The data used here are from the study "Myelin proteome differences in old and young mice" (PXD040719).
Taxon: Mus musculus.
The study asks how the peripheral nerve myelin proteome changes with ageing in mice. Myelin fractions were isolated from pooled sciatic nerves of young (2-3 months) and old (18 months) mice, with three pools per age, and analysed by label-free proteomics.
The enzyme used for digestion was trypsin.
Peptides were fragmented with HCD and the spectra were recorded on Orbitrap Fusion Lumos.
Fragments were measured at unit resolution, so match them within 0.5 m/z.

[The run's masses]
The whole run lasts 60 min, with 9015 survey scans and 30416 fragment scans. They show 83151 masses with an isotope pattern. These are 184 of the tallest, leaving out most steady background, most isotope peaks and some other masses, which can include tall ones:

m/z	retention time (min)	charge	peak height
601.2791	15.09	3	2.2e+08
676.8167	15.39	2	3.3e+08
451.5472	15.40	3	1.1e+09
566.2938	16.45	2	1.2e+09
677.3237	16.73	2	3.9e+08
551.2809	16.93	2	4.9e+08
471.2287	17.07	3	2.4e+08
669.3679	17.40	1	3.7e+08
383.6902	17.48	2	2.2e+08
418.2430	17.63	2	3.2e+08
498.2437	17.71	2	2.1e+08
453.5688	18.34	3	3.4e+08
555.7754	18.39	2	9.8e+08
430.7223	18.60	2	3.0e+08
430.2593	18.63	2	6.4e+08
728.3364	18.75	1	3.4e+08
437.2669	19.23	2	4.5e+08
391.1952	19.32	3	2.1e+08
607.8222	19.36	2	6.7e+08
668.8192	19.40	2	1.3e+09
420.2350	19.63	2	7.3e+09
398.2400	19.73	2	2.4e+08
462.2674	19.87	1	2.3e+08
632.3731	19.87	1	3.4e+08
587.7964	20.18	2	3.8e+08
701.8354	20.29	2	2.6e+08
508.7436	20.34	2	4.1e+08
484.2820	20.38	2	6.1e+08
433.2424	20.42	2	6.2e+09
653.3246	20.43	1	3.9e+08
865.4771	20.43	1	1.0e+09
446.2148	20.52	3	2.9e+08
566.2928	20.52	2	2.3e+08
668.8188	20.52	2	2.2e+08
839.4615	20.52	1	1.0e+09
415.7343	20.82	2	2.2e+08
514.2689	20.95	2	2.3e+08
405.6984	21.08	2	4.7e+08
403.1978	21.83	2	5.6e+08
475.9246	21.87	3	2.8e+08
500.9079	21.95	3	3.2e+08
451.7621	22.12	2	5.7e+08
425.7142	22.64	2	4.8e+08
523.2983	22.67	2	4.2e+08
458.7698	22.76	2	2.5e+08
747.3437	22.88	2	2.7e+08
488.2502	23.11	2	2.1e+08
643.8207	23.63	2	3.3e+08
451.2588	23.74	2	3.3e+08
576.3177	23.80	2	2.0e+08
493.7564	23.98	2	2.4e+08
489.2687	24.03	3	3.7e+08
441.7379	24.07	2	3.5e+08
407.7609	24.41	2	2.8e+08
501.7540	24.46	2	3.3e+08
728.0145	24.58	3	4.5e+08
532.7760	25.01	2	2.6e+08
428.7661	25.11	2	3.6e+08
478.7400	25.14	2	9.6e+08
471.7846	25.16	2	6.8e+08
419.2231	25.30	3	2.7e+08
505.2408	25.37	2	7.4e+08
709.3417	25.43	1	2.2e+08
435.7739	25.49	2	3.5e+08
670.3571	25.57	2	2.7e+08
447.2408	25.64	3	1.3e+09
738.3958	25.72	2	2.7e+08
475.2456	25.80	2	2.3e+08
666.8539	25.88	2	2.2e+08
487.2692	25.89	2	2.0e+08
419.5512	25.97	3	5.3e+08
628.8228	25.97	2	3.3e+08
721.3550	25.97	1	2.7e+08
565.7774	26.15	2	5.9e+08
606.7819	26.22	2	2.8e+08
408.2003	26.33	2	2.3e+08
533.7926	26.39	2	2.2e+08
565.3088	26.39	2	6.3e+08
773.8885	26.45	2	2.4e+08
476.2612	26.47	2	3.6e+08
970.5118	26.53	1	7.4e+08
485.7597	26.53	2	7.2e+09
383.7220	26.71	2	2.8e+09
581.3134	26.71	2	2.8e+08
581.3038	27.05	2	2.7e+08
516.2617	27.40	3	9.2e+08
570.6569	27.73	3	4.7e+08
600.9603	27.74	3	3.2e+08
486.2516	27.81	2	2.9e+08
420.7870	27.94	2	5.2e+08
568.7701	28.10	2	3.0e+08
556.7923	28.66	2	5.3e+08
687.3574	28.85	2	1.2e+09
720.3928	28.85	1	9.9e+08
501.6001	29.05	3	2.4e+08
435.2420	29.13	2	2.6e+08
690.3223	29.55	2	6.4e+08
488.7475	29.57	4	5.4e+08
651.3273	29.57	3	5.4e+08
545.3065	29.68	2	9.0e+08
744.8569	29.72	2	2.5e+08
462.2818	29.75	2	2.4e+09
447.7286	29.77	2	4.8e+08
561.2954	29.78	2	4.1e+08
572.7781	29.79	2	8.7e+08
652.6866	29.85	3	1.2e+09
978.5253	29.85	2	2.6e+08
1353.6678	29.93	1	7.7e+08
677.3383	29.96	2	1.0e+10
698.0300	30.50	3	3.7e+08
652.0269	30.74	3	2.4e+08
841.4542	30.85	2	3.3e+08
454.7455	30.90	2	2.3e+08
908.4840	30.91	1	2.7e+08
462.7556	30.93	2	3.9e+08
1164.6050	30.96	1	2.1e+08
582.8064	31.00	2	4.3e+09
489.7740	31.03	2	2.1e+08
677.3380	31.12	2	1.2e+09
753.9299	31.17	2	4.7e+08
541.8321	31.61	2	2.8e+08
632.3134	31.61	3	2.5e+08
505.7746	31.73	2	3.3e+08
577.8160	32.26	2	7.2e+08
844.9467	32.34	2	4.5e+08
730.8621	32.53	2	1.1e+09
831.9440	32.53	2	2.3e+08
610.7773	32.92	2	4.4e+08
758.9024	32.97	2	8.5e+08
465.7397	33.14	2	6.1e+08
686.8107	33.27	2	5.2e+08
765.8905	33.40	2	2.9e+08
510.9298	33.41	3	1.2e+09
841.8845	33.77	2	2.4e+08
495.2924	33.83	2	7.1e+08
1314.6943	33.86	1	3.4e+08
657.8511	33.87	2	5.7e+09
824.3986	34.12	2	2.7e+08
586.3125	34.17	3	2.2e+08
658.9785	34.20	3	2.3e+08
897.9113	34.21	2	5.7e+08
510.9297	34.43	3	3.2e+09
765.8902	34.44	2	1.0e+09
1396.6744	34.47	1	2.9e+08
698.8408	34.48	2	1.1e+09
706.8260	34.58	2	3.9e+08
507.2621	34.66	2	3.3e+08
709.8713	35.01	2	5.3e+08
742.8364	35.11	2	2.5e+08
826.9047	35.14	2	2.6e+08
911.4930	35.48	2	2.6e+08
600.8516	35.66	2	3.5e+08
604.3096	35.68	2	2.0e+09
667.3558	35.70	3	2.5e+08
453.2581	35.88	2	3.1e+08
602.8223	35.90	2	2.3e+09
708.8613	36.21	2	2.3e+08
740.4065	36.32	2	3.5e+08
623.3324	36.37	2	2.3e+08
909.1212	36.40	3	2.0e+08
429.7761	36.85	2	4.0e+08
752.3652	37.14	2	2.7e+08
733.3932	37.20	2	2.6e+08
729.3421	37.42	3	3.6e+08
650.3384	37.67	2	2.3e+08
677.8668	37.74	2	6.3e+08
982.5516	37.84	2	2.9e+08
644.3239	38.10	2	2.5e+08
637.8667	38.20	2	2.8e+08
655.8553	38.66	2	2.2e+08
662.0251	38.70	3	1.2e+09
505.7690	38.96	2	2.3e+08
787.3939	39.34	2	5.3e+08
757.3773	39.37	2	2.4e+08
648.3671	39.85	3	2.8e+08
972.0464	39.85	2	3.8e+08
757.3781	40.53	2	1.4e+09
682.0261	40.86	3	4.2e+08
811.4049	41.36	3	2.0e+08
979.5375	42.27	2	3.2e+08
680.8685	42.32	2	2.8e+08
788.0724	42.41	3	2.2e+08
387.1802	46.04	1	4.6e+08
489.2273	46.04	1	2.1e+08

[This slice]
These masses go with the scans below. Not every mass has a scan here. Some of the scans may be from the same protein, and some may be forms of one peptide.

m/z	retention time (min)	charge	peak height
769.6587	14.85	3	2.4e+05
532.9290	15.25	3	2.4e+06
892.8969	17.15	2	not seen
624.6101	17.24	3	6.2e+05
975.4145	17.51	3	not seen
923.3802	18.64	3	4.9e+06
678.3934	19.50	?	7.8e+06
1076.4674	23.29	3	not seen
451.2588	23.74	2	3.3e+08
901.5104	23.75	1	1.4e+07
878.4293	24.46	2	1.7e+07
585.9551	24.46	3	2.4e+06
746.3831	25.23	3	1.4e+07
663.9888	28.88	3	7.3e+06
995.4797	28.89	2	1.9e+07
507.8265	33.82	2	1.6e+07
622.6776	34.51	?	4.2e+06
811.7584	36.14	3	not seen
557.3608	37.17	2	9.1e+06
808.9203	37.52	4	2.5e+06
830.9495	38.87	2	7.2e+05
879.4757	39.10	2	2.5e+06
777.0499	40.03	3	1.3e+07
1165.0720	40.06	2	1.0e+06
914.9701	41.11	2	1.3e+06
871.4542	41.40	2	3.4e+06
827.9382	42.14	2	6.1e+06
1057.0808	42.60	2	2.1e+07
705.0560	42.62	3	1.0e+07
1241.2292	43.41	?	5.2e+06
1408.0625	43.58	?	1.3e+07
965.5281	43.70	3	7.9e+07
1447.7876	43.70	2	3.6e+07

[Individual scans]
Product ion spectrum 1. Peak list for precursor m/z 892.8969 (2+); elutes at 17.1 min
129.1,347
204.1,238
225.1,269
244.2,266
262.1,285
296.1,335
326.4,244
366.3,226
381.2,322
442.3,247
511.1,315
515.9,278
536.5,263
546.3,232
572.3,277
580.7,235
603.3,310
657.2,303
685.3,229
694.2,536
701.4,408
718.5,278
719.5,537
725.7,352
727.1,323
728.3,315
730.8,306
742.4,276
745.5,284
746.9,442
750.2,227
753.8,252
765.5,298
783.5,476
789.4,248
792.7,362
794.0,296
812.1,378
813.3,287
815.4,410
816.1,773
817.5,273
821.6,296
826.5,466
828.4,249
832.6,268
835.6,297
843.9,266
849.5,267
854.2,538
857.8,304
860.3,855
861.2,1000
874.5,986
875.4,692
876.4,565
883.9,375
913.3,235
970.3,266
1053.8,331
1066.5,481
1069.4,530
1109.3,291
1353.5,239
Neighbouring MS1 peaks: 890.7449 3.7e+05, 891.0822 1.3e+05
Match: SHAEYQVVEGDGDGGHK
Confidence in the match: 0.95
Protein: Periaxin (Prx, O55103)
Marked peaks: 694.2 is b(13)^2, 1069.4 is y(11), 815.4 is b(7), 883.9 is precursor-H2O^2, 129.1 is y(1)-H2O, 296.1 is b(3), 745.5 is y(14)^2, 742.4 is y(8), 225.1 is b(2), 849.5 is y(16)^2, 970.3 is y(10), 685.3 is y(7)

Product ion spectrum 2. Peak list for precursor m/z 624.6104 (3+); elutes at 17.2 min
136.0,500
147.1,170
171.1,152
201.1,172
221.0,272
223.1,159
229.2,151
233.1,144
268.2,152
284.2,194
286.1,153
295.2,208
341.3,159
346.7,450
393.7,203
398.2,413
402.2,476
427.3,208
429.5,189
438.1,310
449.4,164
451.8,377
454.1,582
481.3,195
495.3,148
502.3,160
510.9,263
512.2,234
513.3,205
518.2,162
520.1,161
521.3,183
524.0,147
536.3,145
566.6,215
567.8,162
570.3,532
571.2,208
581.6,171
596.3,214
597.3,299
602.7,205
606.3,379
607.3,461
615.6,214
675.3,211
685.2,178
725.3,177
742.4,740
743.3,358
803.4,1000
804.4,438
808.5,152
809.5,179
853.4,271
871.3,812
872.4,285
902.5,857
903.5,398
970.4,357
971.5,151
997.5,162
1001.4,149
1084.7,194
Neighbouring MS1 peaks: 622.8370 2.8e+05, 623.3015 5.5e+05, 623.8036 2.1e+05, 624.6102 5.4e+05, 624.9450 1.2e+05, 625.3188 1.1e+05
Compared with scan 1, the neutral mass is about 87.03 Da heavier. Recurring here: that scan's y(7), y(8) and y(10). Moved by the same mass: scan 1's b(7) to 902.5 (b(8) here).
Match: SSHAEYQVVEGDGDGGHK
Confidence in the match: 0.99
Protein: Periaxin (Prx, O55103)
Marked peaks: 803.4 is b(7), 902.5 is b(8), 871.3 is y(9), 742.4 is y(8), 570.3 is y(6), 136.0 is imm Y, 402.2 is b(7)^2, 804.4 is b(7) iso1, 398.2 is y(4), 903.5 is b(8) iso1, 451.8 is b(8)^2, 743.3 is y(8) iso1, 970.4 is y(10), 872.4 is y(9) iso1, 853.4 is y(9)-H2O, 512.2 is b(5), 675.3 is b(6), 427.3 is y(9)-H2O^2, 571.2 is y(6) iso1, 513.3 is y(5), 284.2 is y(2), 521.3 is y(15)^3, 685.2 is y(7), 725.3 is y(8)-NH3, 147.1 is y(1), 341.3 is y(3), 171.1 is y(3)^2, 971.5 is y(10) iso1, 1001.4 is b(9)

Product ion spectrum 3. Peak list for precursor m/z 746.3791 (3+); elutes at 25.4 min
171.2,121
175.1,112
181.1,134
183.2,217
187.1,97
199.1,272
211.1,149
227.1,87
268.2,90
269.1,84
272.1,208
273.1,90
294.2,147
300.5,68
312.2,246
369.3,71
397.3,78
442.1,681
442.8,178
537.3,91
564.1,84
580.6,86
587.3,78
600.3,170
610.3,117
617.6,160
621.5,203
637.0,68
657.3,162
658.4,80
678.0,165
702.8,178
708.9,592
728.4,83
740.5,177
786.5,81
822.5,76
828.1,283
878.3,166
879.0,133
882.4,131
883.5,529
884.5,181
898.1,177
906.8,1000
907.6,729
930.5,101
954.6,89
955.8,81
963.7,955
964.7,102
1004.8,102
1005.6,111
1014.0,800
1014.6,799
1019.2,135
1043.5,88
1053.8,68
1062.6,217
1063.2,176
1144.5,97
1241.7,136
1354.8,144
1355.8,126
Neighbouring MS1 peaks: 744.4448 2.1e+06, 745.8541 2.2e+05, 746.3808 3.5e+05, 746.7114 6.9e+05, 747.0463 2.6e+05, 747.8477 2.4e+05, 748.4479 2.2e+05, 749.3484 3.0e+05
Match: LPTLGTGSRGEGVEPQ[Deamidated]GPEAQR
Confidence in the match: 0.95
Protein: Periaxin (Prx, O55103)
Marked peaks: 906.8 is y(18)^2, 963.7 is y(19)^2, 1014.0 is y(20)^2, 442.1 is b(9)^2 or y(8)^2, 708.9 is y(21)^3, 883.5 is y(8), 828.1 is y(16)^2, 312.2 is b(3), 183.2 is a(2), 1062.6 is y(21)^2, 884.5 is y(8) iso1, 740.5 is precursor-H2O^3, 600.3 is y(5), 878.3 is y(17)^2, 678.0 is y(13)^2 or b(14)^2, 657.3 is y(6), 211.1 is b(2), 294.2 is b(3)-H2O, 1354.8 is b(14) or y(13), 175.1 is y(1), 954.6 is y(19)-H2O^2, 564.1 is b(12)^2, 786.5 is y(7), 658.4 is y(6) iso1, 397.3 is a(4), 1053.8 is y(21)-H2O^2

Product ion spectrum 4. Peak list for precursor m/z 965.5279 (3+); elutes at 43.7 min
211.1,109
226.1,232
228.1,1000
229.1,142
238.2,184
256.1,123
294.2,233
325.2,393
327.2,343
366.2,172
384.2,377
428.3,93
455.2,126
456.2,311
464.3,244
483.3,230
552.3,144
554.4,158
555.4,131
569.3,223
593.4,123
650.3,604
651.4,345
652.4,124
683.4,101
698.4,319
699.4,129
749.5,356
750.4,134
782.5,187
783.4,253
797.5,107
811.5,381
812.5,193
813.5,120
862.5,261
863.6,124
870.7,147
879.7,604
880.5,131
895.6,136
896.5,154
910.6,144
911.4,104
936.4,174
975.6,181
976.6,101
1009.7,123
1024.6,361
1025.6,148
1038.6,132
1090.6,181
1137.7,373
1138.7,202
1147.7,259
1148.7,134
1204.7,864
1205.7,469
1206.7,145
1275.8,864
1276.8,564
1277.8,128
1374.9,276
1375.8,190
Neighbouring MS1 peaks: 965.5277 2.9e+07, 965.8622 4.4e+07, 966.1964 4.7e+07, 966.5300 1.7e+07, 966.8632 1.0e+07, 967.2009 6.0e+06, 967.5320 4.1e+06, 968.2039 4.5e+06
Match: VQVPQVMLELPGTQVAGGDLLVGEGIFK
Confidence in the match: 0.99
Protein: Periaxin (Prx, O55103)
Marked peaks: 228.1 is b(2), 1204.7 is y(12), 1275.8 is y(13), 650.3 is y(6), 879.7 is y(18)^2, 1276.8 is y(13) iso1, 1205.7 is y(12) iso1, 1137.7 is b(10), 1024.6 is b(9), 749.5 is y(7), 327.2 is b(3), 1374.9 is y(14) or b(27)^2, 862.5 is y(8), 1147.7 is y(11), 464.3 is y(4), 294.2 is y(2), 1138.7 is b(10) iso1, 782.5 is b(7), 1090.6 is y(10), 975.6 is y(9), 936.4 is y(19)^2, 1025.6 is b(9) iso1, 870.7 is y(18)-H2O^2, 552.3 is b(5), 895.6 is b(8), 1148.7 is y(11) iso1, 750.4 is y(7) iso1, 863.6 is y(8) iso1, 593.4 is y(5), 211.1 is b(2)-NH3, 976.6 is y(9) iso1

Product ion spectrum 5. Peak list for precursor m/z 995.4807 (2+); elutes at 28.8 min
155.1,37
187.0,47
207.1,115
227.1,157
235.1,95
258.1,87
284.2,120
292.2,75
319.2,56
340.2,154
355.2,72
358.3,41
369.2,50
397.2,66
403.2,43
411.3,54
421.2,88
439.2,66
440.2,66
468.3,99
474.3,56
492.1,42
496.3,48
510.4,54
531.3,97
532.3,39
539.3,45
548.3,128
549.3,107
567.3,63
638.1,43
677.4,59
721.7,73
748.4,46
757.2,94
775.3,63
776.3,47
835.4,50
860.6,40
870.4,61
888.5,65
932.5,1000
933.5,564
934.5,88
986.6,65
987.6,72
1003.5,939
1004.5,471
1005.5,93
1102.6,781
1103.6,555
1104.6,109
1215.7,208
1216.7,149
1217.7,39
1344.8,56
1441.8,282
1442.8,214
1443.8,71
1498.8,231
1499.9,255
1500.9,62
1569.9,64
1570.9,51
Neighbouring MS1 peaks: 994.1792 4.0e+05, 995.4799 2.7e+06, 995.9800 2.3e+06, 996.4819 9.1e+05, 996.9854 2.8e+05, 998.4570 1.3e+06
Match: SFGEAGPEIVAPSAEGTAGSR
Confidence in the match: 0.99
Protein: Periaxin (Prx, O55103)
Marked peaks: 932.5 is y(10), 1003.5 is y(11), 1102.6 is y(12), 933.5 is y(10) iso1, 1103.6 is y(12) iso1, 1004.5 is y(11) iso1, 1441.8 is y(15), 1499.9 is b(16), 1498.8 is y(16), 1215.7 is y(13), 1216.7 is y(13) iso1, 548.3 is y(6), 207.1 is a(2), 549.3 is b(6), 531.3 is b(6)-H2O, 235.1 is b(2), 421.2 is b(4), 292.2 is b(3), 987.6 is b(10), 888.5 is b(9), 1569.9 is y(17), 775.3 is b(8), 1500.9 is b(16) iso1, 870.4 is b(9)-H2O, 677.4 is y(7), 319.2 is y(3), 1344.8 is y(14), 1570.9 is y(17) iso1, 835.4 is y(9), 748.4 is y(8), 403.2 is b(4)-H2O, 492.1 is b(5), 860.6 is a(9)

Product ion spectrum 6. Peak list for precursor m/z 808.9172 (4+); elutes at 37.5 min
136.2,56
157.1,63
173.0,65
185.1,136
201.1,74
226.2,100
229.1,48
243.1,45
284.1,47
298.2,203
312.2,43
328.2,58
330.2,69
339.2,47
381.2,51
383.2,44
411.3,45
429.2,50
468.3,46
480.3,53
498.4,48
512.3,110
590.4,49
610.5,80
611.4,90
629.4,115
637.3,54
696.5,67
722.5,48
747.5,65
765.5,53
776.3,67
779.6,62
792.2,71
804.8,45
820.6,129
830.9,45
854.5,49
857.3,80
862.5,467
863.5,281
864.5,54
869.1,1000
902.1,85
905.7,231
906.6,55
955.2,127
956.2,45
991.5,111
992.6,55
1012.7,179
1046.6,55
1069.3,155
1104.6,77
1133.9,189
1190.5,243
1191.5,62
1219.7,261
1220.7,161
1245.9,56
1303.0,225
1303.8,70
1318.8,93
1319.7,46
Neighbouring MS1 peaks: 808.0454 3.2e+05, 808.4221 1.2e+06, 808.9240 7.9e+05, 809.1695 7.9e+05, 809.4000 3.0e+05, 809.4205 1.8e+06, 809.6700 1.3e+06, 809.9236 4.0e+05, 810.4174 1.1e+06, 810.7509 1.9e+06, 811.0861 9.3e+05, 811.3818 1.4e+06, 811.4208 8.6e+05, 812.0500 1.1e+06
Match: MPTVTVPQLELDVGLGHEAQAGEAAKSEGGIK
Confidence in the match: 0.99
Protein: Periaxin (Prx, O55103)
Marked peaks: 869.1 is y(26)^3, 1190.5 is y(24)^2, 905.7 is y(19)^2, 1303.0 is y(26)^2, 1133.9 is y(23)^2, 1012.7 is y(21)^2, 1069.3 is y(22)^2, 820.6 is y(17)^2, 955.2 is y(20)^2, 629.4 is b(6), 512.3 is b(5)-H2O, 611.4 is b(6)-H2O, 902.1 is y(27)^3, 201.1 is a(2), 792.2 is y(16)^2, 330.2 is b(3), 1046.6 is y(11), 429.2 is b(4), 590.4 is y(6), 854.5 is b(8), 229.1 is b(2), 411.3 is b(4)-H2O, 312.2 is b(3)-H2O

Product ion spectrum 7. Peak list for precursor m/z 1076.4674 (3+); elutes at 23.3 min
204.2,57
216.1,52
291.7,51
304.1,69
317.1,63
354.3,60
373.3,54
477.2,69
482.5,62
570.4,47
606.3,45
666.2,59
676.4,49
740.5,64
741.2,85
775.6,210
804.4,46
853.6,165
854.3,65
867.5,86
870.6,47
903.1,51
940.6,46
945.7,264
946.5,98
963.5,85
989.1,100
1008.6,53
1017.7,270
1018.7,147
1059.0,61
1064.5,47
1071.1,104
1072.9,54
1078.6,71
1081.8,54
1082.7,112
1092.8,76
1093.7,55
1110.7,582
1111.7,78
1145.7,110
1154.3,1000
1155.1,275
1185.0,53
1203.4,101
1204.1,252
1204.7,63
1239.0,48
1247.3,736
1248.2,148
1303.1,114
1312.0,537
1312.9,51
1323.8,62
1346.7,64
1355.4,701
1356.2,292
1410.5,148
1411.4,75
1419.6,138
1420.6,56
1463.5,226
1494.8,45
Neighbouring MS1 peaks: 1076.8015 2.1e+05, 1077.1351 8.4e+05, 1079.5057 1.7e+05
Match: VGFSQSESVSGEGSPSPEEEEEGSGEGASSRR
Confidence in the match: 0.99
Protein: Periaxin (Prx, O55103)
Marked peaks: 1154.3 is y(23)^2, 1247.3 is y(25)^2, 1355.4 is y(27)^2, 1110.7 is y(22)^2, 1312.0 is y(26)^2, 1017.7 is y(20)^2, 945.7 is y(18)^2, 853.6 is y(16)^2, 1410.5 is y(28)-H2O^2 or y(28)-NH3^2, 1419.6 is y(28)^2, 1203.4 is y(24)^2 or y(12)-H2O, 989.1 is y(19)^2, 963.5 is y(10), 304.1 is b(3), 740.5 is y(14)^2, 482.5 is y(10)^2, 1081.8 is y(21)^2, 1008.6 is b(10), 804.4 is b(8)-H2O, 606.3 is b(6)

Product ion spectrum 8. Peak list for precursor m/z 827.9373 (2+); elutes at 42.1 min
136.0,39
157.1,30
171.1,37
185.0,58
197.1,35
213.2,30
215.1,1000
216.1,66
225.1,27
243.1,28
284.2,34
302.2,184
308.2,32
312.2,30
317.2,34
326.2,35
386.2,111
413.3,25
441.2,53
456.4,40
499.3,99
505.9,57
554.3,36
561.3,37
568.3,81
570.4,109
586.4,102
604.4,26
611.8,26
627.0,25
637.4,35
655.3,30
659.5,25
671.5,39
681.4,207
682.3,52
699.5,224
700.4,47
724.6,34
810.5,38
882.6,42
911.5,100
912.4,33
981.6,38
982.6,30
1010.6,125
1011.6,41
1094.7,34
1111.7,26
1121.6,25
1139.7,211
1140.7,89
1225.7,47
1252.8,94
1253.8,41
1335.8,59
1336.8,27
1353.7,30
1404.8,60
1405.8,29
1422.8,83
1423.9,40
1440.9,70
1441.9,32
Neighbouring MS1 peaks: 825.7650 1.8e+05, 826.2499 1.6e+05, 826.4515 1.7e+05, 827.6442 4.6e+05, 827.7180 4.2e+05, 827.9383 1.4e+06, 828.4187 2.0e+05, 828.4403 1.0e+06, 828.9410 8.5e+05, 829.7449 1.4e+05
Match: TFHLSLPDVELTSPV
Confidence in the match: 0.99
Protein: Periaxin (Prx, O55103)
Marked peaks: 215.1 is y(2), 699.5 is b(6), 1139.7 is b(10), 681.4 is b(6)-H2O, 302.2 is y(3), 1010.6 is b(9), 386.2 is b(3), 570.4 is b(10)^2, 586.4 is b(5), 911.5 is b(8), 499.3 is b(4), 1252.8 is b(11), 1140.7 is b(10) iso1, 1422.8 is b(13)-H2O, 568.3 is b(5)-H2O, 1440.9 is b(13), 1335.8 is b(12)-H2O, 682.3 is b(6)-H2O iso1, 700.4 is b(6) iso1, 1253.8 is b(11) iso1, 1011.6 is b(9) iso1, 1423.9 is b(13)-H2O iso1, 671.5 is a(6), 197.1 is y(2)-H2O, 284.2 is y(3)-H2O, 912.4 is b(8) iso1, 1441.9 is b(13) iso1, 1353.7 is b(12), 1336.8 is b(12)-H2O iso1, 1111.7 is a(10), 1121.6 is b(10)-H2O

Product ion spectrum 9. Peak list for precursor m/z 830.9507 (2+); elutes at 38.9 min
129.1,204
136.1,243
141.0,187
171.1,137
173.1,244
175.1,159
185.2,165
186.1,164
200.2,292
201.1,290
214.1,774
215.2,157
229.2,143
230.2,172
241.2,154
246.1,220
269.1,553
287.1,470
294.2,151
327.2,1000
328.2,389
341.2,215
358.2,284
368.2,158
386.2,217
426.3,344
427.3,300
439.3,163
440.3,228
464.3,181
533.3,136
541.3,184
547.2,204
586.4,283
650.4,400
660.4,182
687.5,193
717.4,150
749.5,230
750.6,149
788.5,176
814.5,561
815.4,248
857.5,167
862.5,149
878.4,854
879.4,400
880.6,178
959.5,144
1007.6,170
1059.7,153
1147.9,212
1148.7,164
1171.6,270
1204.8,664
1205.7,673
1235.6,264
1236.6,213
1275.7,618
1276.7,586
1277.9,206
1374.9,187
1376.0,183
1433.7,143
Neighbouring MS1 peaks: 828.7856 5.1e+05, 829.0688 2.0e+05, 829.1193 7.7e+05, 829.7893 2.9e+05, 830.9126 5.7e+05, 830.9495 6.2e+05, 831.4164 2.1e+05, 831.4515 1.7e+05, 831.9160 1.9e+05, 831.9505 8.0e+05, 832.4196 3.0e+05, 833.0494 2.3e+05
Compared with scan 4, this peptide measures about 1233.68 Da lighter. Recurring here: that scan's y(2), y(4), y(6), y(7), y(8), y(12) and y(13).
Match: GTQVAGGDLLVGEGIFK
Confidence in the match: 0.99
Protein: Periaxin (Prx, O55103)
Marked peaks: 1204.8 is y(12), 1275.7 is y(13), 1276.7 is y(13) iso1, 269.1 is b(3)-H2O, 287.1 is b(3), 650.4 is y(6), 358.2 is a(4), 749.5 is y(7), 440.3 is b(5)-NH3, 386.2 is b(4), 129.1 is y(1)-H2O, 1374.9 is y(14), 141.0 is b(2)-H2O, 1376.0 is y(14) iso1, 464.3 is y(4), 439.3 is b(5)-H2O, 368.2 is b(4)-H2O, 294.2 is y(2), 862.5 is y(8)

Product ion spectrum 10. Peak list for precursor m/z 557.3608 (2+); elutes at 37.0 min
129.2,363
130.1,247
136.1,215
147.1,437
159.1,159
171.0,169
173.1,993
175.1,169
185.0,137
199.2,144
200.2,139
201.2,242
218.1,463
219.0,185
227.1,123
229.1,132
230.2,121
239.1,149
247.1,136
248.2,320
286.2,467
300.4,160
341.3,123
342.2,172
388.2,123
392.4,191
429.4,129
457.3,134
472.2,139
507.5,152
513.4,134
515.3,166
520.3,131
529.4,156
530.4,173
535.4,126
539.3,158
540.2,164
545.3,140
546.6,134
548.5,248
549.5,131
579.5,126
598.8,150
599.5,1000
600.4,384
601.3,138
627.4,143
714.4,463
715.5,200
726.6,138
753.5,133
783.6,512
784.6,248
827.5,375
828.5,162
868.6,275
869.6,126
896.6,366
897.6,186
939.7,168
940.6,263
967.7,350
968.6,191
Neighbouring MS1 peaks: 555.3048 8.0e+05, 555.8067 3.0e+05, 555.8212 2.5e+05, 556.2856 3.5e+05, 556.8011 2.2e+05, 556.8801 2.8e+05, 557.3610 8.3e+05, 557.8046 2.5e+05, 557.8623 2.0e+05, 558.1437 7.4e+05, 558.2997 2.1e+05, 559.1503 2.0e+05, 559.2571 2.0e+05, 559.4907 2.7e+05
Match: VRLPLFGLAK
Confidence in the match: 0.99
Protein: Periaxin (Prx, O55103)
Marked peaks: 783.6 is b(7), 218.1 is y(2), 147.1 is y(1), 896.6 is b(8), 129.2 is y(1)-H2O, 967.7 is b(9), 868.6 is a(8), 548.5 is precursor-H2O^2, 784.6 is b(7) iso1, 201.2 is y(2)-NH3, 968.6 is b(9) iso1, 897.6 is b(8) iso1, 939.7 is a(9), 239.1 is b(2)-NH3, 726.6 is b(6), 535.4 is y(5), 579.5 is b(5), 341.3 is a(3), 388.2 is y(4)

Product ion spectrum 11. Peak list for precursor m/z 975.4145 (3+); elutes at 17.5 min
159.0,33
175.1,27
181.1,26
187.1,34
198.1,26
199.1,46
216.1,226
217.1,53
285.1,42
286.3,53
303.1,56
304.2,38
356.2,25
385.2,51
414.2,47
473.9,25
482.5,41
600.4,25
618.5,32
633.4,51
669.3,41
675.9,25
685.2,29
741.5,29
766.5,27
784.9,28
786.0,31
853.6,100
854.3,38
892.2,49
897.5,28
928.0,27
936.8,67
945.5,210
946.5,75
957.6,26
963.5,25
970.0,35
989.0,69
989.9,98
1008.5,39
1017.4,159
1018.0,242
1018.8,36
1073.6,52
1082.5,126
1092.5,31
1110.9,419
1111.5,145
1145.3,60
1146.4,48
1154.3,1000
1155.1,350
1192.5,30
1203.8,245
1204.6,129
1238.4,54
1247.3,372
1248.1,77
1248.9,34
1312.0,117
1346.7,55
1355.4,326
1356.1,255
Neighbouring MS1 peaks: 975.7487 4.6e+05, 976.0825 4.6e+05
Compared with scan 7, this peptide measures about 303.16 Da lighter. The peaks in common include that scan's y(10), y(16)^2, y(19)^2, y(22)^2, y(23)^2, y(25)^2, y(26)^2 and y(27)^2. Moved by the same mass: scan 7's b(6) to 303.1 (b(3) here).
Match: SQSESVSGEGSPSPEEEEEGSGEGASSRR
Confidence in the match: 0.99
Protein: Periaxin (Prx, O55103)
Marked peaks: 1154.3 is y(23)^2, 1110.9 is y(22)^2, 1247.3 is y(25)^2, 1355.4 is y(27)^2, 1203.8 is y(24)^2, 216.1 is b(2), 945.5 is y(18)^2 or y(10)-H2O, 1017.4 is y(20)^2 or b(11)-H2O, 1312.0 is y(26)^2, 853.6 is y(16)^2, 989.0 is y(19)^2, 303.1 is b(3), 633.4 is y(6), 414.2 is b(4)-H2O, 199.1 is b(2)-NH3, 285.1 is b(3)-H2O, 1092.5 is y(11), 175.1 is y(1), 198.1 is b(2)-H2O, 675.9 is y(13)^2, 963.5 is y(10)

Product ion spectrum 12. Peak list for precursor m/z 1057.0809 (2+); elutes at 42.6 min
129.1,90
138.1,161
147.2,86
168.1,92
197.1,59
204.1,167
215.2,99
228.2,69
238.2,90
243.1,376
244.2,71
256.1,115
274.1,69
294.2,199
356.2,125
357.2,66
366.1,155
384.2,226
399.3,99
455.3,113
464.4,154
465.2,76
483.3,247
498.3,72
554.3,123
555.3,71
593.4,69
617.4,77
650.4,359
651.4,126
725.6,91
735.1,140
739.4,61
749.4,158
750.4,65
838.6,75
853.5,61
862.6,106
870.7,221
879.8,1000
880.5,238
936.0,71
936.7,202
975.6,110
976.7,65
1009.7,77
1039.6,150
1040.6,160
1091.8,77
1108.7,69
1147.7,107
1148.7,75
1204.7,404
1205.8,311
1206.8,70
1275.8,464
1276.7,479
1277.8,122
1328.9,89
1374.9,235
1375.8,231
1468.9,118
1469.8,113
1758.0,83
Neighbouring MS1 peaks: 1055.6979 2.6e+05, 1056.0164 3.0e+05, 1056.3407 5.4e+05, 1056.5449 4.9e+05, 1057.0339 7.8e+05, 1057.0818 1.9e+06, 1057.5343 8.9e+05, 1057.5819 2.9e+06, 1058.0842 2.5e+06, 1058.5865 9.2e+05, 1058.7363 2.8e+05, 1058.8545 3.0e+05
Against scan 9, this peptide measures about 452.26 Da heavier. The peaks in common include scan 9's y(2), y(4), y(6), y(7), y(8), y(12), y(13) and y(14). Moved by the same mass: that scan's b(3) to 739.4 (b(7) here), b(4) to 838.6 (b(8) here).
Match: LELPGTQVAGGDLLVGEGIFK
Confidence in the match: 0.99
Protein: Periaxin (Prx, O55103)
Marked peaks: 879.8 is y(18)^2, 1275.8 is y(13), 1204.7 is y(12), 243.1 is b(2), 650.4 is y(6), 1205.8 is y(12) iso1, 1374.9 is y(14), 1375.8 is y(14) iso1, 870.7 is y(18)-H2O^2, 294.2 is y(2), 749.4 is y(7), 464.4 is y(4), 651.4 is y(6) iso1, 356.2 is b(3), 975.6 is y(9), 1147.7 is y(11), 862.6 is y(8), 215.2 is a(2), 129.1 is y(1)-H2O, 147.2 is y(1), 1758.0 is y(18), 1148.7 is y(11) iso1, 838.6 is b(8), 936.0 is y(19)^2, 750.4 is y(7) iso1, 976.7 is y(9) iso1, 739.4 is b(7)

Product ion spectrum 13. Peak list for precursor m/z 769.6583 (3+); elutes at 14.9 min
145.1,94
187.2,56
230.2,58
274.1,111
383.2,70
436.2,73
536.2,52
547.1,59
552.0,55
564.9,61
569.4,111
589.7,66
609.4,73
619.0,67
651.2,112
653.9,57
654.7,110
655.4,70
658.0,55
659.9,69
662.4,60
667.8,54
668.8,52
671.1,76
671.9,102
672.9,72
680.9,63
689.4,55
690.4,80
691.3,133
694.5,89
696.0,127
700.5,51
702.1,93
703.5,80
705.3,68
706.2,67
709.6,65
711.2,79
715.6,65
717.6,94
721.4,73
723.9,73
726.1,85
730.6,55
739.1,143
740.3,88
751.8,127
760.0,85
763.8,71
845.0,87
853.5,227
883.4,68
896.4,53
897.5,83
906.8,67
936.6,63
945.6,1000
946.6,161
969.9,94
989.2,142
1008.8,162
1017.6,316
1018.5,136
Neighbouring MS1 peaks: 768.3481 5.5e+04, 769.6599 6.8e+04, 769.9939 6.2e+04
Match: SGEGSPSPEEEEEGSGEGASSRR
Confidence in the match: 0.90
Protein: Periaxin (Prx, O55103)
Marked peaks: 945.6 is y(18)^2 or b(20)^2, 1017.6 is y(20)^2, 853.5 is y(16)^2, 989.2 is y(19)^2 or b(21)^2, 274.1 is b(3), 569.4 is y(16)^3, 145.1 is b(2)

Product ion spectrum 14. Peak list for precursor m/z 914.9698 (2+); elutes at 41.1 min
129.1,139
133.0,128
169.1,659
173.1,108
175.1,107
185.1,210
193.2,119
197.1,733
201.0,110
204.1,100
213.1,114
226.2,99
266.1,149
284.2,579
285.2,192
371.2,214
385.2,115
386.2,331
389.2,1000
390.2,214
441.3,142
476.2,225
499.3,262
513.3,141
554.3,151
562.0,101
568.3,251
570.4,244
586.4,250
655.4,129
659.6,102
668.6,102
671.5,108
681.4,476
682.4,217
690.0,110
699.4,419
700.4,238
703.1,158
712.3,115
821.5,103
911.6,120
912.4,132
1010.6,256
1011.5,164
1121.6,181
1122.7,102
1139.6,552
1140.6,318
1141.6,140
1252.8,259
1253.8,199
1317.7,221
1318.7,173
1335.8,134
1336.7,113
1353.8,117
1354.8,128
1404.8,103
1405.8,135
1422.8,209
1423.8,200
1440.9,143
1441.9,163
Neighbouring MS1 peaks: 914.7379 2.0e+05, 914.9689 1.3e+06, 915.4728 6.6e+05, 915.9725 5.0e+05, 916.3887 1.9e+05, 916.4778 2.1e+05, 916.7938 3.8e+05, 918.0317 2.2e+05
Against scan 8, the neutral mass is about 174.06 Da heavier. Recurring here: that scan's b(6), b(8), b(9), b(10), b(10)^2, b(11), b(12) and b(13). Shifted by that mass: scan 8's y(2) to 389.2 (y(4) here), y(3) to 476.2 (y(5) here).
Match: TFHLSLPDVELTSPVSS
Confidence in the match: 0.99
Protein: Periaxin (Prx, O55103)
Marked peaks: 389.2 is y(4), 1139.6 is b(10), 681.4 is b(6)-H2O, 699.4 is b(6), 386.2 is b(3), 1140.6 is b(10) iso1, 499.3 is b(4), 1252.8 is b(11), 1010.6 is b(9), 568.3 is b(5)-H2O, 586.4 is b(5), 570.4 is b(10)^2, 700.4 is b(6) iso1, 476.2 is y(5), 682.4 is b(6)-H2O iso1, 390.2 is y(4) iso1, 1422.8 is b(13)-H2O, 1423.8 is b(13)-H2O iso1, 1253.8 is b(11) iso1, 1121.6 is b(10)-H2O, 1011.5 is b(9) iso1, 1440.9 is b(13), 1335.8 is b(12)-H2O, 911.6 is b(8), 193.2 is y(2), 1353.8 is b(12), 1336.7 is b(12)-H2O iso1, 671.5 is a(6), 175.1 is y(2)-H2O, 1122.7 is b(10)-H2O iso1

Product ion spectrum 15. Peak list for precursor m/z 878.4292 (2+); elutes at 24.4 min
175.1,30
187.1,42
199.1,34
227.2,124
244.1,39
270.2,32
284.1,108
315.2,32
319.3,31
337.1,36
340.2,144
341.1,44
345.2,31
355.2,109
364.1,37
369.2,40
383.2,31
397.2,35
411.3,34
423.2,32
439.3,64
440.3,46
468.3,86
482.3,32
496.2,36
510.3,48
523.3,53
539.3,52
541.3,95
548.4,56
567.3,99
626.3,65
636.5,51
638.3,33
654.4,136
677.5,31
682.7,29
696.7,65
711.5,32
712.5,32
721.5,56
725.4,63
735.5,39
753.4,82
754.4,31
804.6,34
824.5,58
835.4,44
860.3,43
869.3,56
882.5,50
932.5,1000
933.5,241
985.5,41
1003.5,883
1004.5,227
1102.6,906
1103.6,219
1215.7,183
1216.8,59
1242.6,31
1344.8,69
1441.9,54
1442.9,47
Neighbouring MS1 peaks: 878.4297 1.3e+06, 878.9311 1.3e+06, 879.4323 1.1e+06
Against scan 5, the neutral mass is about 234.10 Da lighter. Recurring here: that scan's y(7), y(9), y(10), y(11), y(12), y(13), y(14) and y(15). Shifted by that mass: that scan's b(4) to 187.1 (b(2) here), b(6) to 315.2 (b(4) here), b(8) to 541.3 (b(6) here), b(9) to 654.4 (b(7) here), b(10) to 753.4 (b(8) here).
Match: GEAGPEIVAPSAEGTAGSR
Confidence in the match: 0.99
Protein: Periaxin (Prx, O55103)
Marked peaks: 932.5 is y(10), 1102.6 is y(12), 1003.5 is y(11), 933.5 is y(10) iso1, 1004.5 is y(11) iso1, 1103.6 is y(12) iso1, 1215.7 is y(13), 654.4 is b(7), 541.3 is b(6), 753.4 is b(8), 1344.8 is y(14), 626.3 is a(7), 725.4 is a(8), 1216.8 is y(13) iso1, 824.5 is b(9), 548.4 is y(6), 721.5 is y(15)^2, 1441.9 is y(15), 523.3 is b(6)-H2O, 636.5 is b(7)-H2O, 1442.9 is y(15) iso1, 835.4 is y(9), 187.1 is b(2), 985.5 is y(11)-H2O, 735.5 is b(8)-H2O, 244.1 is y(2)-H2O, 315.2 is b(4), 677.5 is y(7), 754.4 is b(8) iso1, 319.3 is y(3), 175.1 is y(1)

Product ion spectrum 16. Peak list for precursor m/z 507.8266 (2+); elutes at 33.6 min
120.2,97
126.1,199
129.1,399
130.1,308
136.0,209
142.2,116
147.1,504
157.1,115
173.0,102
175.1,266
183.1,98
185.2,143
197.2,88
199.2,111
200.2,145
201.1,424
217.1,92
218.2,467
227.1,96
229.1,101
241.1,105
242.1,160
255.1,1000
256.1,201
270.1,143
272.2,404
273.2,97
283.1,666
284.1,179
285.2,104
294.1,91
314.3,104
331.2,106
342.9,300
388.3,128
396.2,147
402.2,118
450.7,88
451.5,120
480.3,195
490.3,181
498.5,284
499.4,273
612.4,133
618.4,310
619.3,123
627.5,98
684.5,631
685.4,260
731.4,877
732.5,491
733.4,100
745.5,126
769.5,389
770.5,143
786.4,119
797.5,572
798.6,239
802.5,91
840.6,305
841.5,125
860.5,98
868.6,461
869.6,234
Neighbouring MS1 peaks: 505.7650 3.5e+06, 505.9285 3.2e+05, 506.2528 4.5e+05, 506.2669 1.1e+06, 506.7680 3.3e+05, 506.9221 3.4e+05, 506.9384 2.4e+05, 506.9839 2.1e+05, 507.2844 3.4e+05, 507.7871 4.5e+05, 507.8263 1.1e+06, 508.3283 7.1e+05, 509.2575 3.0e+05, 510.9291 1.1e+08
Against scan 10, the neutral mass is about 99.07 Da lighter. Shared peaks include that scan's y(1), y(2) and y(4). Shifted by that mass: scan 10's b(5) to 480.3 (b(4) here), b(6) to 627.5 (b(5) here), b(7) to 684.5 (b(6) here), b(8) to 797.5 (b(7) here), b(9) to 868.6 (b(8) here).
Match: RLPLFGLAK
Confidence in the match: 0.99
Protein: Periaxin (Prx, O55103)
Marked peaks: 684.5 is b(6), 797.5 is b(7), 147.1 is y(1), 218.2 is y(2), 868.6 is b(8), 129.1 is a(1) or y(1)-H2O, 685.4 is b(6) iso1, 798.6 is b(7) iso1, 869.6 is b(8) iso1, 480.3 is b(4), 242.1 is a(2), 200.2 is y(2)-H2O, 270.1 is b(2), 388.3 is y(4), 745.5 is y(7), 331.2 is y(3), 627.5 is b(5), 120.2 is imm F

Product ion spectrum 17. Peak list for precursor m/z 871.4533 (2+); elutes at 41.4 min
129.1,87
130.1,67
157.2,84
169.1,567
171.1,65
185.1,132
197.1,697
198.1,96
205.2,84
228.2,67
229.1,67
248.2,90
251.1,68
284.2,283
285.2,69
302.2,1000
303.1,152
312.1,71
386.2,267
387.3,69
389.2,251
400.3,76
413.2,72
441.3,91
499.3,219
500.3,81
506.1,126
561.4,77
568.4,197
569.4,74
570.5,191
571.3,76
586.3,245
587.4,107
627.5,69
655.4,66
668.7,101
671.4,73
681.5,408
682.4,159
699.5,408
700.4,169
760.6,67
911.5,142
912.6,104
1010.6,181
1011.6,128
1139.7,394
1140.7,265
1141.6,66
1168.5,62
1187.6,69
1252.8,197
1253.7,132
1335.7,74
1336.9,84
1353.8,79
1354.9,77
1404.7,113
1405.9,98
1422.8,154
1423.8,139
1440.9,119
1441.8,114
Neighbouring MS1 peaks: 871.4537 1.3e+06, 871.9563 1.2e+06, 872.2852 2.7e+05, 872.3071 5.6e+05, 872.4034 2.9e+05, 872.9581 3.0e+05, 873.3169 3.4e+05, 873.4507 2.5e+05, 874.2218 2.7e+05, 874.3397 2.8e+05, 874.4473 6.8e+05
Relative to scan 8, this peptide measures about 87.03 Da heavier. Recurring here: that scan's b(6), b(8), b(9), b(10), b(10)^2, b(11), b(12) and b(13). Shifted by that mass: that scan's y(2) to 302.2 (y(3) here), y(3) to 389.2 (y(4) here).
Match: TFHLSLPDVELTSPVS
Confidence in the match: 0.99
Protein: Periaxin (Prx, O55103)
Marked peaks: 302.2 is y(3), 681.5 is b(6)-H2O, 699.5 is b(6), 1139.7 is b(10), 284.2 is y(3)-H2O, 386.2 is b(3), 1140.7 is b(10) iso1, 389.2 is y(4), 586.3 is b(5), 499.3 is b(4), 568.4 is b(5)-H2O, 1252.8 is b(11), 570.5 is b(10)^2, 1010.6 is b(9), 700.4 is b(6) iso1, 682.4 is b(6)-H2O iso1, 1422.8 is b(13)-H2O, 911.5 is b(8), 1423.8 is b(13)-H2O iso1, 1253.7 is b(11) iso1, 1011.6 is b(9) iso1, 506.1 is b(9)^2, 1440.9 is b(13), 1441.8 is b(13) iso1, 587.4 is b(5) iso1, 912.6 is b(8) iso1, 205.2 is y(2), 500.3 is b(4) iso1, 1353.8 is b(12), 1354.9 is b(12) iso1, 1335.7 is b(12)-H2O, 671.4 is a(6), 387.3 is b(3) iso1

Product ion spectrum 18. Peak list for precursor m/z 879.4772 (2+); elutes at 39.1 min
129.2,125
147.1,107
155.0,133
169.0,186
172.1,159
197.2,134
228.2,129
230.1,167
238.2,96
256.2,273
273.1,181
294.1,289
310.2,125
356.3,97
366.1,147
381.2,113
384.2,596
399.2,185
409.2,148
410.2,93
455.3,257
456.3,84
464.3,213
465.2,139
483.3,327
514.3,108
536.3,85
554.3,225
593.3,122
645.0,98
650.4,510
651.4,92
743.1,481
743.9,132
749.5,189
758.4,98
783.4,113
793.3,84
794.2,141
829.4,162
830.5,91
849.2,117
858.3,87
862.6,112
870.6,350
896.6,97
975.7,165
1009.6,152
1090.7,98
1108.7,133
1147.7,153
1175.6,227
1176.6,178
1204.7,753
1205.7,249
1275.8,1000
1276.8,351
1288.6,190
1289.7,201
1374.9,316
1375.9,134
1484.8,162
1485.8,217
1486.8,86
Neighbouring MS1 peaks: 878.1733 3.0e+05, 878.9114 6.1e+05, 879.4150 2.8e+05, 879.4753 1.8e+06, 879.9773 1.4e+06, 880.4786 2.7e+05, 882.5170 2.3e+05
Compared with scan 9, this peptide measures about 97.05 Da heavier. Recurring here: that scan's y(2), y(4), y(6), y(7), y(8), y(12), y(13) and y(14). Moved by the same mass: scan 9's b(3) to 384.2 (b(4) here), b(4) to 483.3 (b(5) here).
Match: PGTQVAGGDLLVGEGIFK
Confidence in the match: 0.99
Protein: Periaxin (Prx, O55103)
Marked peaks: 1275.8 is y(13), 1204.7 is y(12), 384.2 is b(4), 650.4 is y(6), 743.1 is y(15)-H2O^2, 1276.8 is y(13) iso1, 870.6 is precursor-H2O^2, 483.3 is b(5), 1374.9 is y(14), 294.1 is y(2), 256.2 is b(3), 455.3 is a(5), 1205.7 is y(12) iso1, 554.3 is b(6), 1485.8 is y(15)-NH3, 464.3 is y(4), 749.5 is y(7), 975.7 is y(9), 1147.7 is y(11), 1009.6 is b(11), 1375.9 is y(14) iso1, 155.0 is b(2), 1108.7 is b(12), 228.2 is a(3), 129.2 is y(1)-H2O, 593.3 is y(5) or b(7)-H2O, 783.4 is b(9), 862.6 is y(8), 147.1 is y(1), 1090.7 is y(10) or b(12)-H2O, 356.3 is a(4), 896.6 is b(10), 238.2 is b(3)-H2O, 1486.8 is y(15)-NH3 iso1, 536.3 is b(6)-H2O

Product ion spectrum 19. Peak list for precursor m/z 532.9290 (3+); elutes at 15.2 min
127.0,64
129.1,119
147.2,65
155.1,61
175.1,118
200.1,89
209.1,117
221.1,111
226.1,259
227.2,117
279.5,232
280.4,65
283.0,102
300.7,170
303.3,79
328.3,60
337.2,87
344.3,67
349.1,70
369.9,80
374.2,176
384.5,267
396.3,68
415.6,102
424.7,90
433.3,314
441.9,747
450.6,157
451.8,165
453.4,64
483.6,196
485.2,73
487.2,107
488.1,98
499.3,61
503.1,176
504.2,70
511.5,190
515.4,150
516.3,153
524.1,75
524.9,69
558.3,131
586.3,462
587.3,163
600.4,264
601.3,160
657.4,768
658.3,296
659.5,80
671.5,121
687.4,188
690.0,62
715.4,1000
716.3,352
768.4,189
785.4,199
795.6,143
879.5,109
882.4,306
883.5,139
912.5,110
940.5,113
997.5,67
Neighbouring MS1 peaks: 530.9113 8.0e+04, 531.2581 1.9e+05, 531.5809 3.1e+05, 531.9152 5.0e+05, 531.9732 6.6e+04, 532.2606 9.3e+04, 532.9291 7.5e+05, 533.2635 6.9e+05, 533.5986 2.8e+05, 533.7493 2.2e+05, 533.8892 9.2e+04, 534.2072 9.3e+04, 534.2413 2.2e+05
Compared with scan 3, the neutral mass is about 640.35 Da lighter. Shared peaks include that scan's y(1), y(5) and y(6).
Match: SRGEGVEPQGPEAQR
Confidence in the match: 0.99
Protein: Periaxin (Prx, O55103)
Marked peaks: 715.4 is b(7), 657.4 is y(6), 441.9 is y(8)^2, 586.3 is b(6), 716.3 is b(7) iso1, 882.4 is y(8), 658.3 is y(6) iso1, 600.4 is y(5), 226.1 is b(2)-H2O, 785.4 is y(7), 374.2 is y(3), 503.1 is y(4), 300.7 is y(5)^2, 587.3 is b(6) iso1, 883.5 is y(8) iso1, 558.3 is a(6), 175.1 is y(1), 940.5 is b(9), 487.2 is b(5), 303.3 is y(2), 485.2 is y(4)-H2O, 504.2 is y(4) iso1, 997.5 is b(10), 499.3 is b(10)^2

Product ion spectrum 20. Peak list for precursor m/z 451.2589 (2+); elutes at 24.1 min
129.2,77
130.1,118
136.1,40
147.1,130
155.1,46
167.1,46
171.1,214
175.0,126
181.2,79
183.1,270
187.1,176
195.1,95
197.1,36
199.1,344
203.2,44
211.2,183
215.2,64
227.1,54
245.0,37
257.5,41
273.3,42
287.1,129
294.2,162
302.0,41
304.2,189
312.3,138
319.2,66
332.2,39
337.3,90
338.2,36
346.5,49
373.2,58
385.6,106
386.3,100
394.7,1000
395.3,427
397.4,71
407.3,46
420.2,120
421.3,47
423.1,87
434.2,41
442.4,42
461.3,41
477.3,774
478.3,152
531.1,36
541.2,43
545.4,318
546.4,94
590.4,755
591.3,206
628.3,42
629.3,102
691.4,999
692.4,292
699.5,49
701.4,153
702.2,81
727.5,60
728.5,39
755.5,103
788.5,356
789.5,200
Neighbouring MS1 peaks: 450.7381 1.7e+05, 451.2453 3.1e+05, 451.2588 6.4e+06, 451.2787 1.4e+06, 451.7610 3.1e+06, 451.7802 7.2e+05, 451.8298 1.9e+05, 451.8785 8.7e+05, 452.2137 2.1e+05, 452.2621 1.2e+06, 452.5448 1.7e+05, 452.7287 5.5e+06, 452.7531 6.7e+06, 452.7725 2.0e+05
Relative to scan 3, the neutral mass is about 1335.61 Da lighter. Shared peaks include that scan's b(2), b(3) and y(1). Shifted by that mass, divided by the ion's charge: scan 3's y(21)^2 to 394.7 (y(8)^2 here).
Match: LPTLGTGSR
Confidence in the match: 0.99
Protein: Periaxin (Prx, O55103)
Marked peaks: 394.7 is y(8)^2, 691.4 is y(7), 477.3 is y(5), 590.4 is y(6), 788.5 is y(8), 692.4 is y(7) iso1, 591.3 is y(6) iso1, 789.5 is y(8) iso1, 211.2 is b(2), 294.2 is b(3)-H2O, 478.3 is y(5) iso1, 312.3 is b(3), 175.0 is y(1), 420.2 is y(4), 319.2 is y(3), 727.5 is b(8), 421.3 is y(4) iso1, 407.3 is b(4)-H2O, 442.4 is precursor-H2O^2

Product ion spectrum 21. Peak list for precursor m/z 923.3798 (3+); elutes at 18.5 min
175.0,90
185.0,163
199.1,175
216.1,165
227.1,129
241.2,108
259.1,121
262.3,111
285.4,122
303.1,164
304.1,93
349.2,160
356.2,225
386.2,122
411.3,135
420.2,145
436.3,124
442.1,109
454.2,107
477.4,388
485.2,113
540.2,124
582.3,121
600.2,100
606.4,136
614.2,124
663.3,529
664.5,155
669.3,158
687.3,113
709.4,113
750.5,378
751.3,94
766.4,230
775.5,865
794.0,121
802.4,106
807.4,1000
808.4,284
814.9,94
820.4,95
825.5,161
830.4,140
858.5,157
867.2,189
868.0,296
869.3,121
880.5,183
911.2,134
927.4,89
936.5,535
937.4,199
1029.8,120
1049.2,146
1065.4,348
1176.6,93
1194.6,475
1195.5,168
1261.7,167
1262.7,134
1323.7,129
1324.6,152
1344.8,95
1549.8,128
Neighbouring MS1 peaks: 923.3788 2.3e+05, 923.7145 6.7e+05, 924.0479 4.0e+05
Relative to scan 11, this peptide measures about 156.10 Da lighter. The peaks in common include scan 11's b(2) and b(3). Shifted by that mass, divided by the ion's charge: scan 11's y(6) to 477.4 (y(5) here), y(10) to 807.4 (y(9) here), y(11) to 936.5 (y(10) here), y(16)^2 to 775.5 (y(15)^2 here), y(19)^2 to 911.2 (y(18)^2 here).
Match: SQSESVSGEGSPSPEEEEEGSGEGASSR
Confidence in the match: 0.99
Protein: Periaxin (Prx, O55103)
Marked peaks: 807.4 is y(9), 775.5 is y(15)^2, 936.5 is y(10), 663.3 is y(7), 1194.6 is y(12), 477.4 is y(5), 750.5 is y(8), 1065.4 is y(11), 808.4 is y(9) iso1, 766.4 is y(15)-H2O^2, 937.4 is y(10) iso1, 199.1 is b(2)-NH3, 1195.5 is y(12) iso1, 216.1 is b(2), 303.1 is b(3), 349.2 is y(3), 858.5 is y(17)-H2O^2, 664.5 is y(7) iso1, 420.2 is y(4), 606.4 is y(6), 911.2 is y(18)^2, 1323.7 is y(13), 1549.8 is y(15), 687.3 is b(7)-H2O, 262.3 is y(2), 600.2 is b(6)-H2O, 751.3 is y(8) iso1, 1176.6 is y(12)-H2O, 175.0 is y(1) or y(3)^2

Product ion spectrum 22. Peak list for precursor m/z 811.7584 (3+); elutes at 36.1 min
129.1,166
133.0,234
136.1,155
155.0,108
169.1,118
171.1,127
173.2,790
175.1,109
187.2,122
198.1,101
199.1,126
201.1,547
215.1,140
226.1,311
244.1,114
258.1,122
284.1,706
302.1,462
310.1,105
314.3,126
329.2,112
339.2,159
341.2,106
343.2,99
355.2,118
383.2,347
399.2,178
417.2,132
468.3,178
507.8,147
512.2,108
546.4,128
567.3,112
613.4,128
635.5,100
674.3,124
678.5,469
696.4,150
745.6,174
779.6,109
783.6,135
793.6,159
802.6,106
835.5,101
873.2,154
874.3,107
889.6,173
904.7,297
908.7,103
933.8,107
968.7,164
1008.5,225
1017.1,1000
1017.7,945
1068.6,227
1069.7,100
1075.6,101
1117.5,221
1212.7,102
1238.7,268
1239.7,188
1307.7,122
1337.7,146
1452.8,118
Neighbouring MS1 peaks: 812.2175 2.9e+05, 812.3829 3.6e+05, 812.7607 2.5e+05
Match: TVTVPQLELDVGLGHEAQAGEAAK
Confidence in the match: 0.99
Protein: Periaxin (Prx, O55103)
Marked peaks: 1017.1 is y(20)^2, 173.2 is a(2), 284.1 is b(3)-H2O, 201.1 is b(2), 678.5 is y(20)^3, 302.1 is b(3), 383.2 is b(4)-H2O, 904.7 is y(18)^2, 1238.7 is y(13), 1068.6 is y(11), 1117.5 is y(22)^2, 1239.7 is y(13) iso1, 745.6 is y(8), 968.7 is y(19)^2, 1337.7 is y(14), 783.6 is y(16)^2, 546.4 is y(6), 674.3 is y(7) or b(13)-H2O^2, 1452.8 is y(15), 1069.7 is y(11) iso1

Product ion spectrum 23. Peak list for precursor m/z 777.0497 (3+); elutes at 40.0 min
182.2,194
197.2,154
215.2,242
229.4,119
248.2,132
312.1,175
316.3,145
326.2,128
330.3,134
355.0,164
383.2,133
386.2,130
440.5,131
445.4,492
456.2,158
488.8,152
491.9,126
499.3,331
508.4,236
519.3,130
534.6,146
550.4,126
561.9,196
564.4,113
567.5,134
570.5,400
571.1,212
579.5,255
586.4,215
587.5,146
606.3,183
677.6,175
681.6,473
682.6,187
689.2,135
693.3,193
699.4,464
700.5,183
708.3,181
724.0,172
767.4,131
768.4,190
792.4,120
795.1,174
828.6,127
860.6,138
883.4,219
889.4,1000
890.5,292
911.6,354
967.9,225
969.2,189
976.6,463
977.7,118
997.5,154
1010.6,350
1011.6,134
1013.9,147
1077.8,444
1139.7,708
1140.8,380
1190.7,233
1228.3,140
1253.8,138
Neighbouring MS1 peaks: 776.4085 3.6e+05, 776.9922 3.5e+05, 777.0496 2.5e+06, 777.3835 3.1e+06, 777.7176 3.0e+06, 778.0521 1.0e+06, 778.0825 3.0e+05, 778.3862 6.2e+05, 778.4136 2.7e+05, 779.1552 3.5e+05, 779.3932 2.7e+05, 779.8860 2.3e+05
Compared with scan 14, the neutral mass is about 500.20 Da heavier. Shared peaks include that scan's b(3), b(4), b(5), b(6), b(8), b(9), b(10) and b(10)^2. Moved by the same mass: that scan's y(2) to 693.3 (y(6) here), y(4) to 889.4 (y(8) here), y(5) to 976.6 (y(9) here).
Match: TFHLSLPDVELTSPVSSHAEY
Confidence in the match: 0.99
Protein: Periaxin (Prx, O55103)
Marked peaks: 889.4 is y(8), 1139.7 is b(10), 445.4 is y(8)^2, 681.6 is b(6)-H2O, 699.4 is b(6), 976.6 is y(9), 1077.8 is y(10), 570.5 is b(10)^2, 1140.8 is b(10) iso1, 911.6 is b(8), 1010.6 is b(9), 499.3 is b(4), 890.5 is y(8) iso1, 1190.7 is y(11), 586.4 is b(5), 182.2 is y(1), 693.3 is y(6), 682.6 is b(6)-H2O iso1, 606.3 is y(5), 700.5 is b(6) iso1, 677.6 is b(12)^2, 488.8 is y(9)^2, 1011.6 is b(9) iso1, 767.4 is y(14)^2, 519.3 is y(4), 386.2 is b(3), 792.4 is y(7), 977.7 is y(9) iso1

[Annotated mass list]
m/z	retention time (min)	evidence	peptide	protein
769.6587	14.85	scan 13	SGEGSPSPEEEEEGSGEGASSRR	Prx
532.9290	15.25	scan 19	SRGEGVEPQGPEAQR	Prx
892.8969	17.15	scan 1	SHAEYQVVEGDGDGGHK	Prx
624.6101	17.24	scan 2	SSHAEYQVVEGDGDGGHK	Prx
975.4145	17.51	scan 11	SQSESVSGEGSPSPEEEEEGSGEGASSRR	Prx
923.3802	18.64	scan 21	SQSESVSGEGSPSPEEEEEGSGEGASSR	Prx
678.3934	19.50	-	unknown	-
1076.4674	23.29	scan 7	VGFSQSESVSGEGSPSPEEEEEGSGEGASSRR	Prx
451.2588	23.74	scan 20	LPTLGTGSR	Prx
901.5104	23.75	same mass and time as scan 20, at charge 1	LPTLGTGSR	Prx
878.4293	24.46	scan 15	GEAGPEIVAPSAEGTAGSR	Prx
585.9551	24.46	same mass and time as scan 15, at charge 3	GEAGPEIVAPSAEGTAGSR	Prx
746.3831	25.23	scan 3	LPTLGTGSRGEGVEPQ[Deamidated]GPEAQR	Prx
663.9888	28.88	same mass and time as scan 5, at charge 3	SFGEAGPEIVAPSAEGTAGSR	Prx
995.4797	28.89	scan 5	SFGEAGPEIVAPSAEGTAGSR	Prx
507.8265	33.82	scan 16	RLPLFGLAK	Prx
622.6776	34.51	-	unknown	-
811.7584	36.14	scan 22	TVTVPQLELDVGLGHEAQAGEAAK	Prx
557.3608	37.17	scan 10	VRLPLFGLAK	Prx
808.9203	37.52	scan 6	MPTVTVPQLELDVGLGHEAQAGEAAKSEGGIK	Prx
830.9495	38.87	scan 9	GTQVAGGDLLVGEGIFK	Prx
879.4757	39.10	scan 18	PGTQVAGGDLLVGEGIFK	Prx
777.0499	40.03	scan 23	TFHLSLPDVELTSPVSSHAEY	Prx
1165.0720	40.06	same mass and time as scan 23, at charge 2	TFHLSLPDVELTSPVSSHAEY	Prx
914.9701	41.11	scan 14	TFHLSLPDVELTSPVSS	Prx
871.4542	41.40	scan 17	TFHLSLPDVELTSPVS	Prx
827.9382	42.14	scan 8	TFHLSLPDVELTSPV	Prx
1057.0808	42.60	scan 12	LELPGTQVAGGDLLVGEGIFK	Prx
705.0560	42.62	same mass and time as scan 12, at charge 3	LELPGTQVAGGDLLVGEGIFK	Prx
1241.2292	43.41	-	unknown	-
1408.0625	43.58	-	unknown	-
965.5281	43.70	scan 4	VQVPQVMLELPGTQVAGGDLLVGEGIFK	Prx
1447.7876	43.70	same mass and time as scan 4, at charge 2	VQVPQVMLELPGTQVAGGDLLVGEGIFK	Prx

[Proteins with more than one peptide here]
- Scans 1, 2, 3, 4, 5, 6, 7, 8, 9, 10, 11, 12, 13, 14, 15, 16, 17, 18, 19, 20, 21, 22 and 23: 23 peptides of Periaxin (Prx, O55103). These scans cover residues 1100-1180, 1183-1237, 1240-1249 and 1270-1301 of its 1391 residues.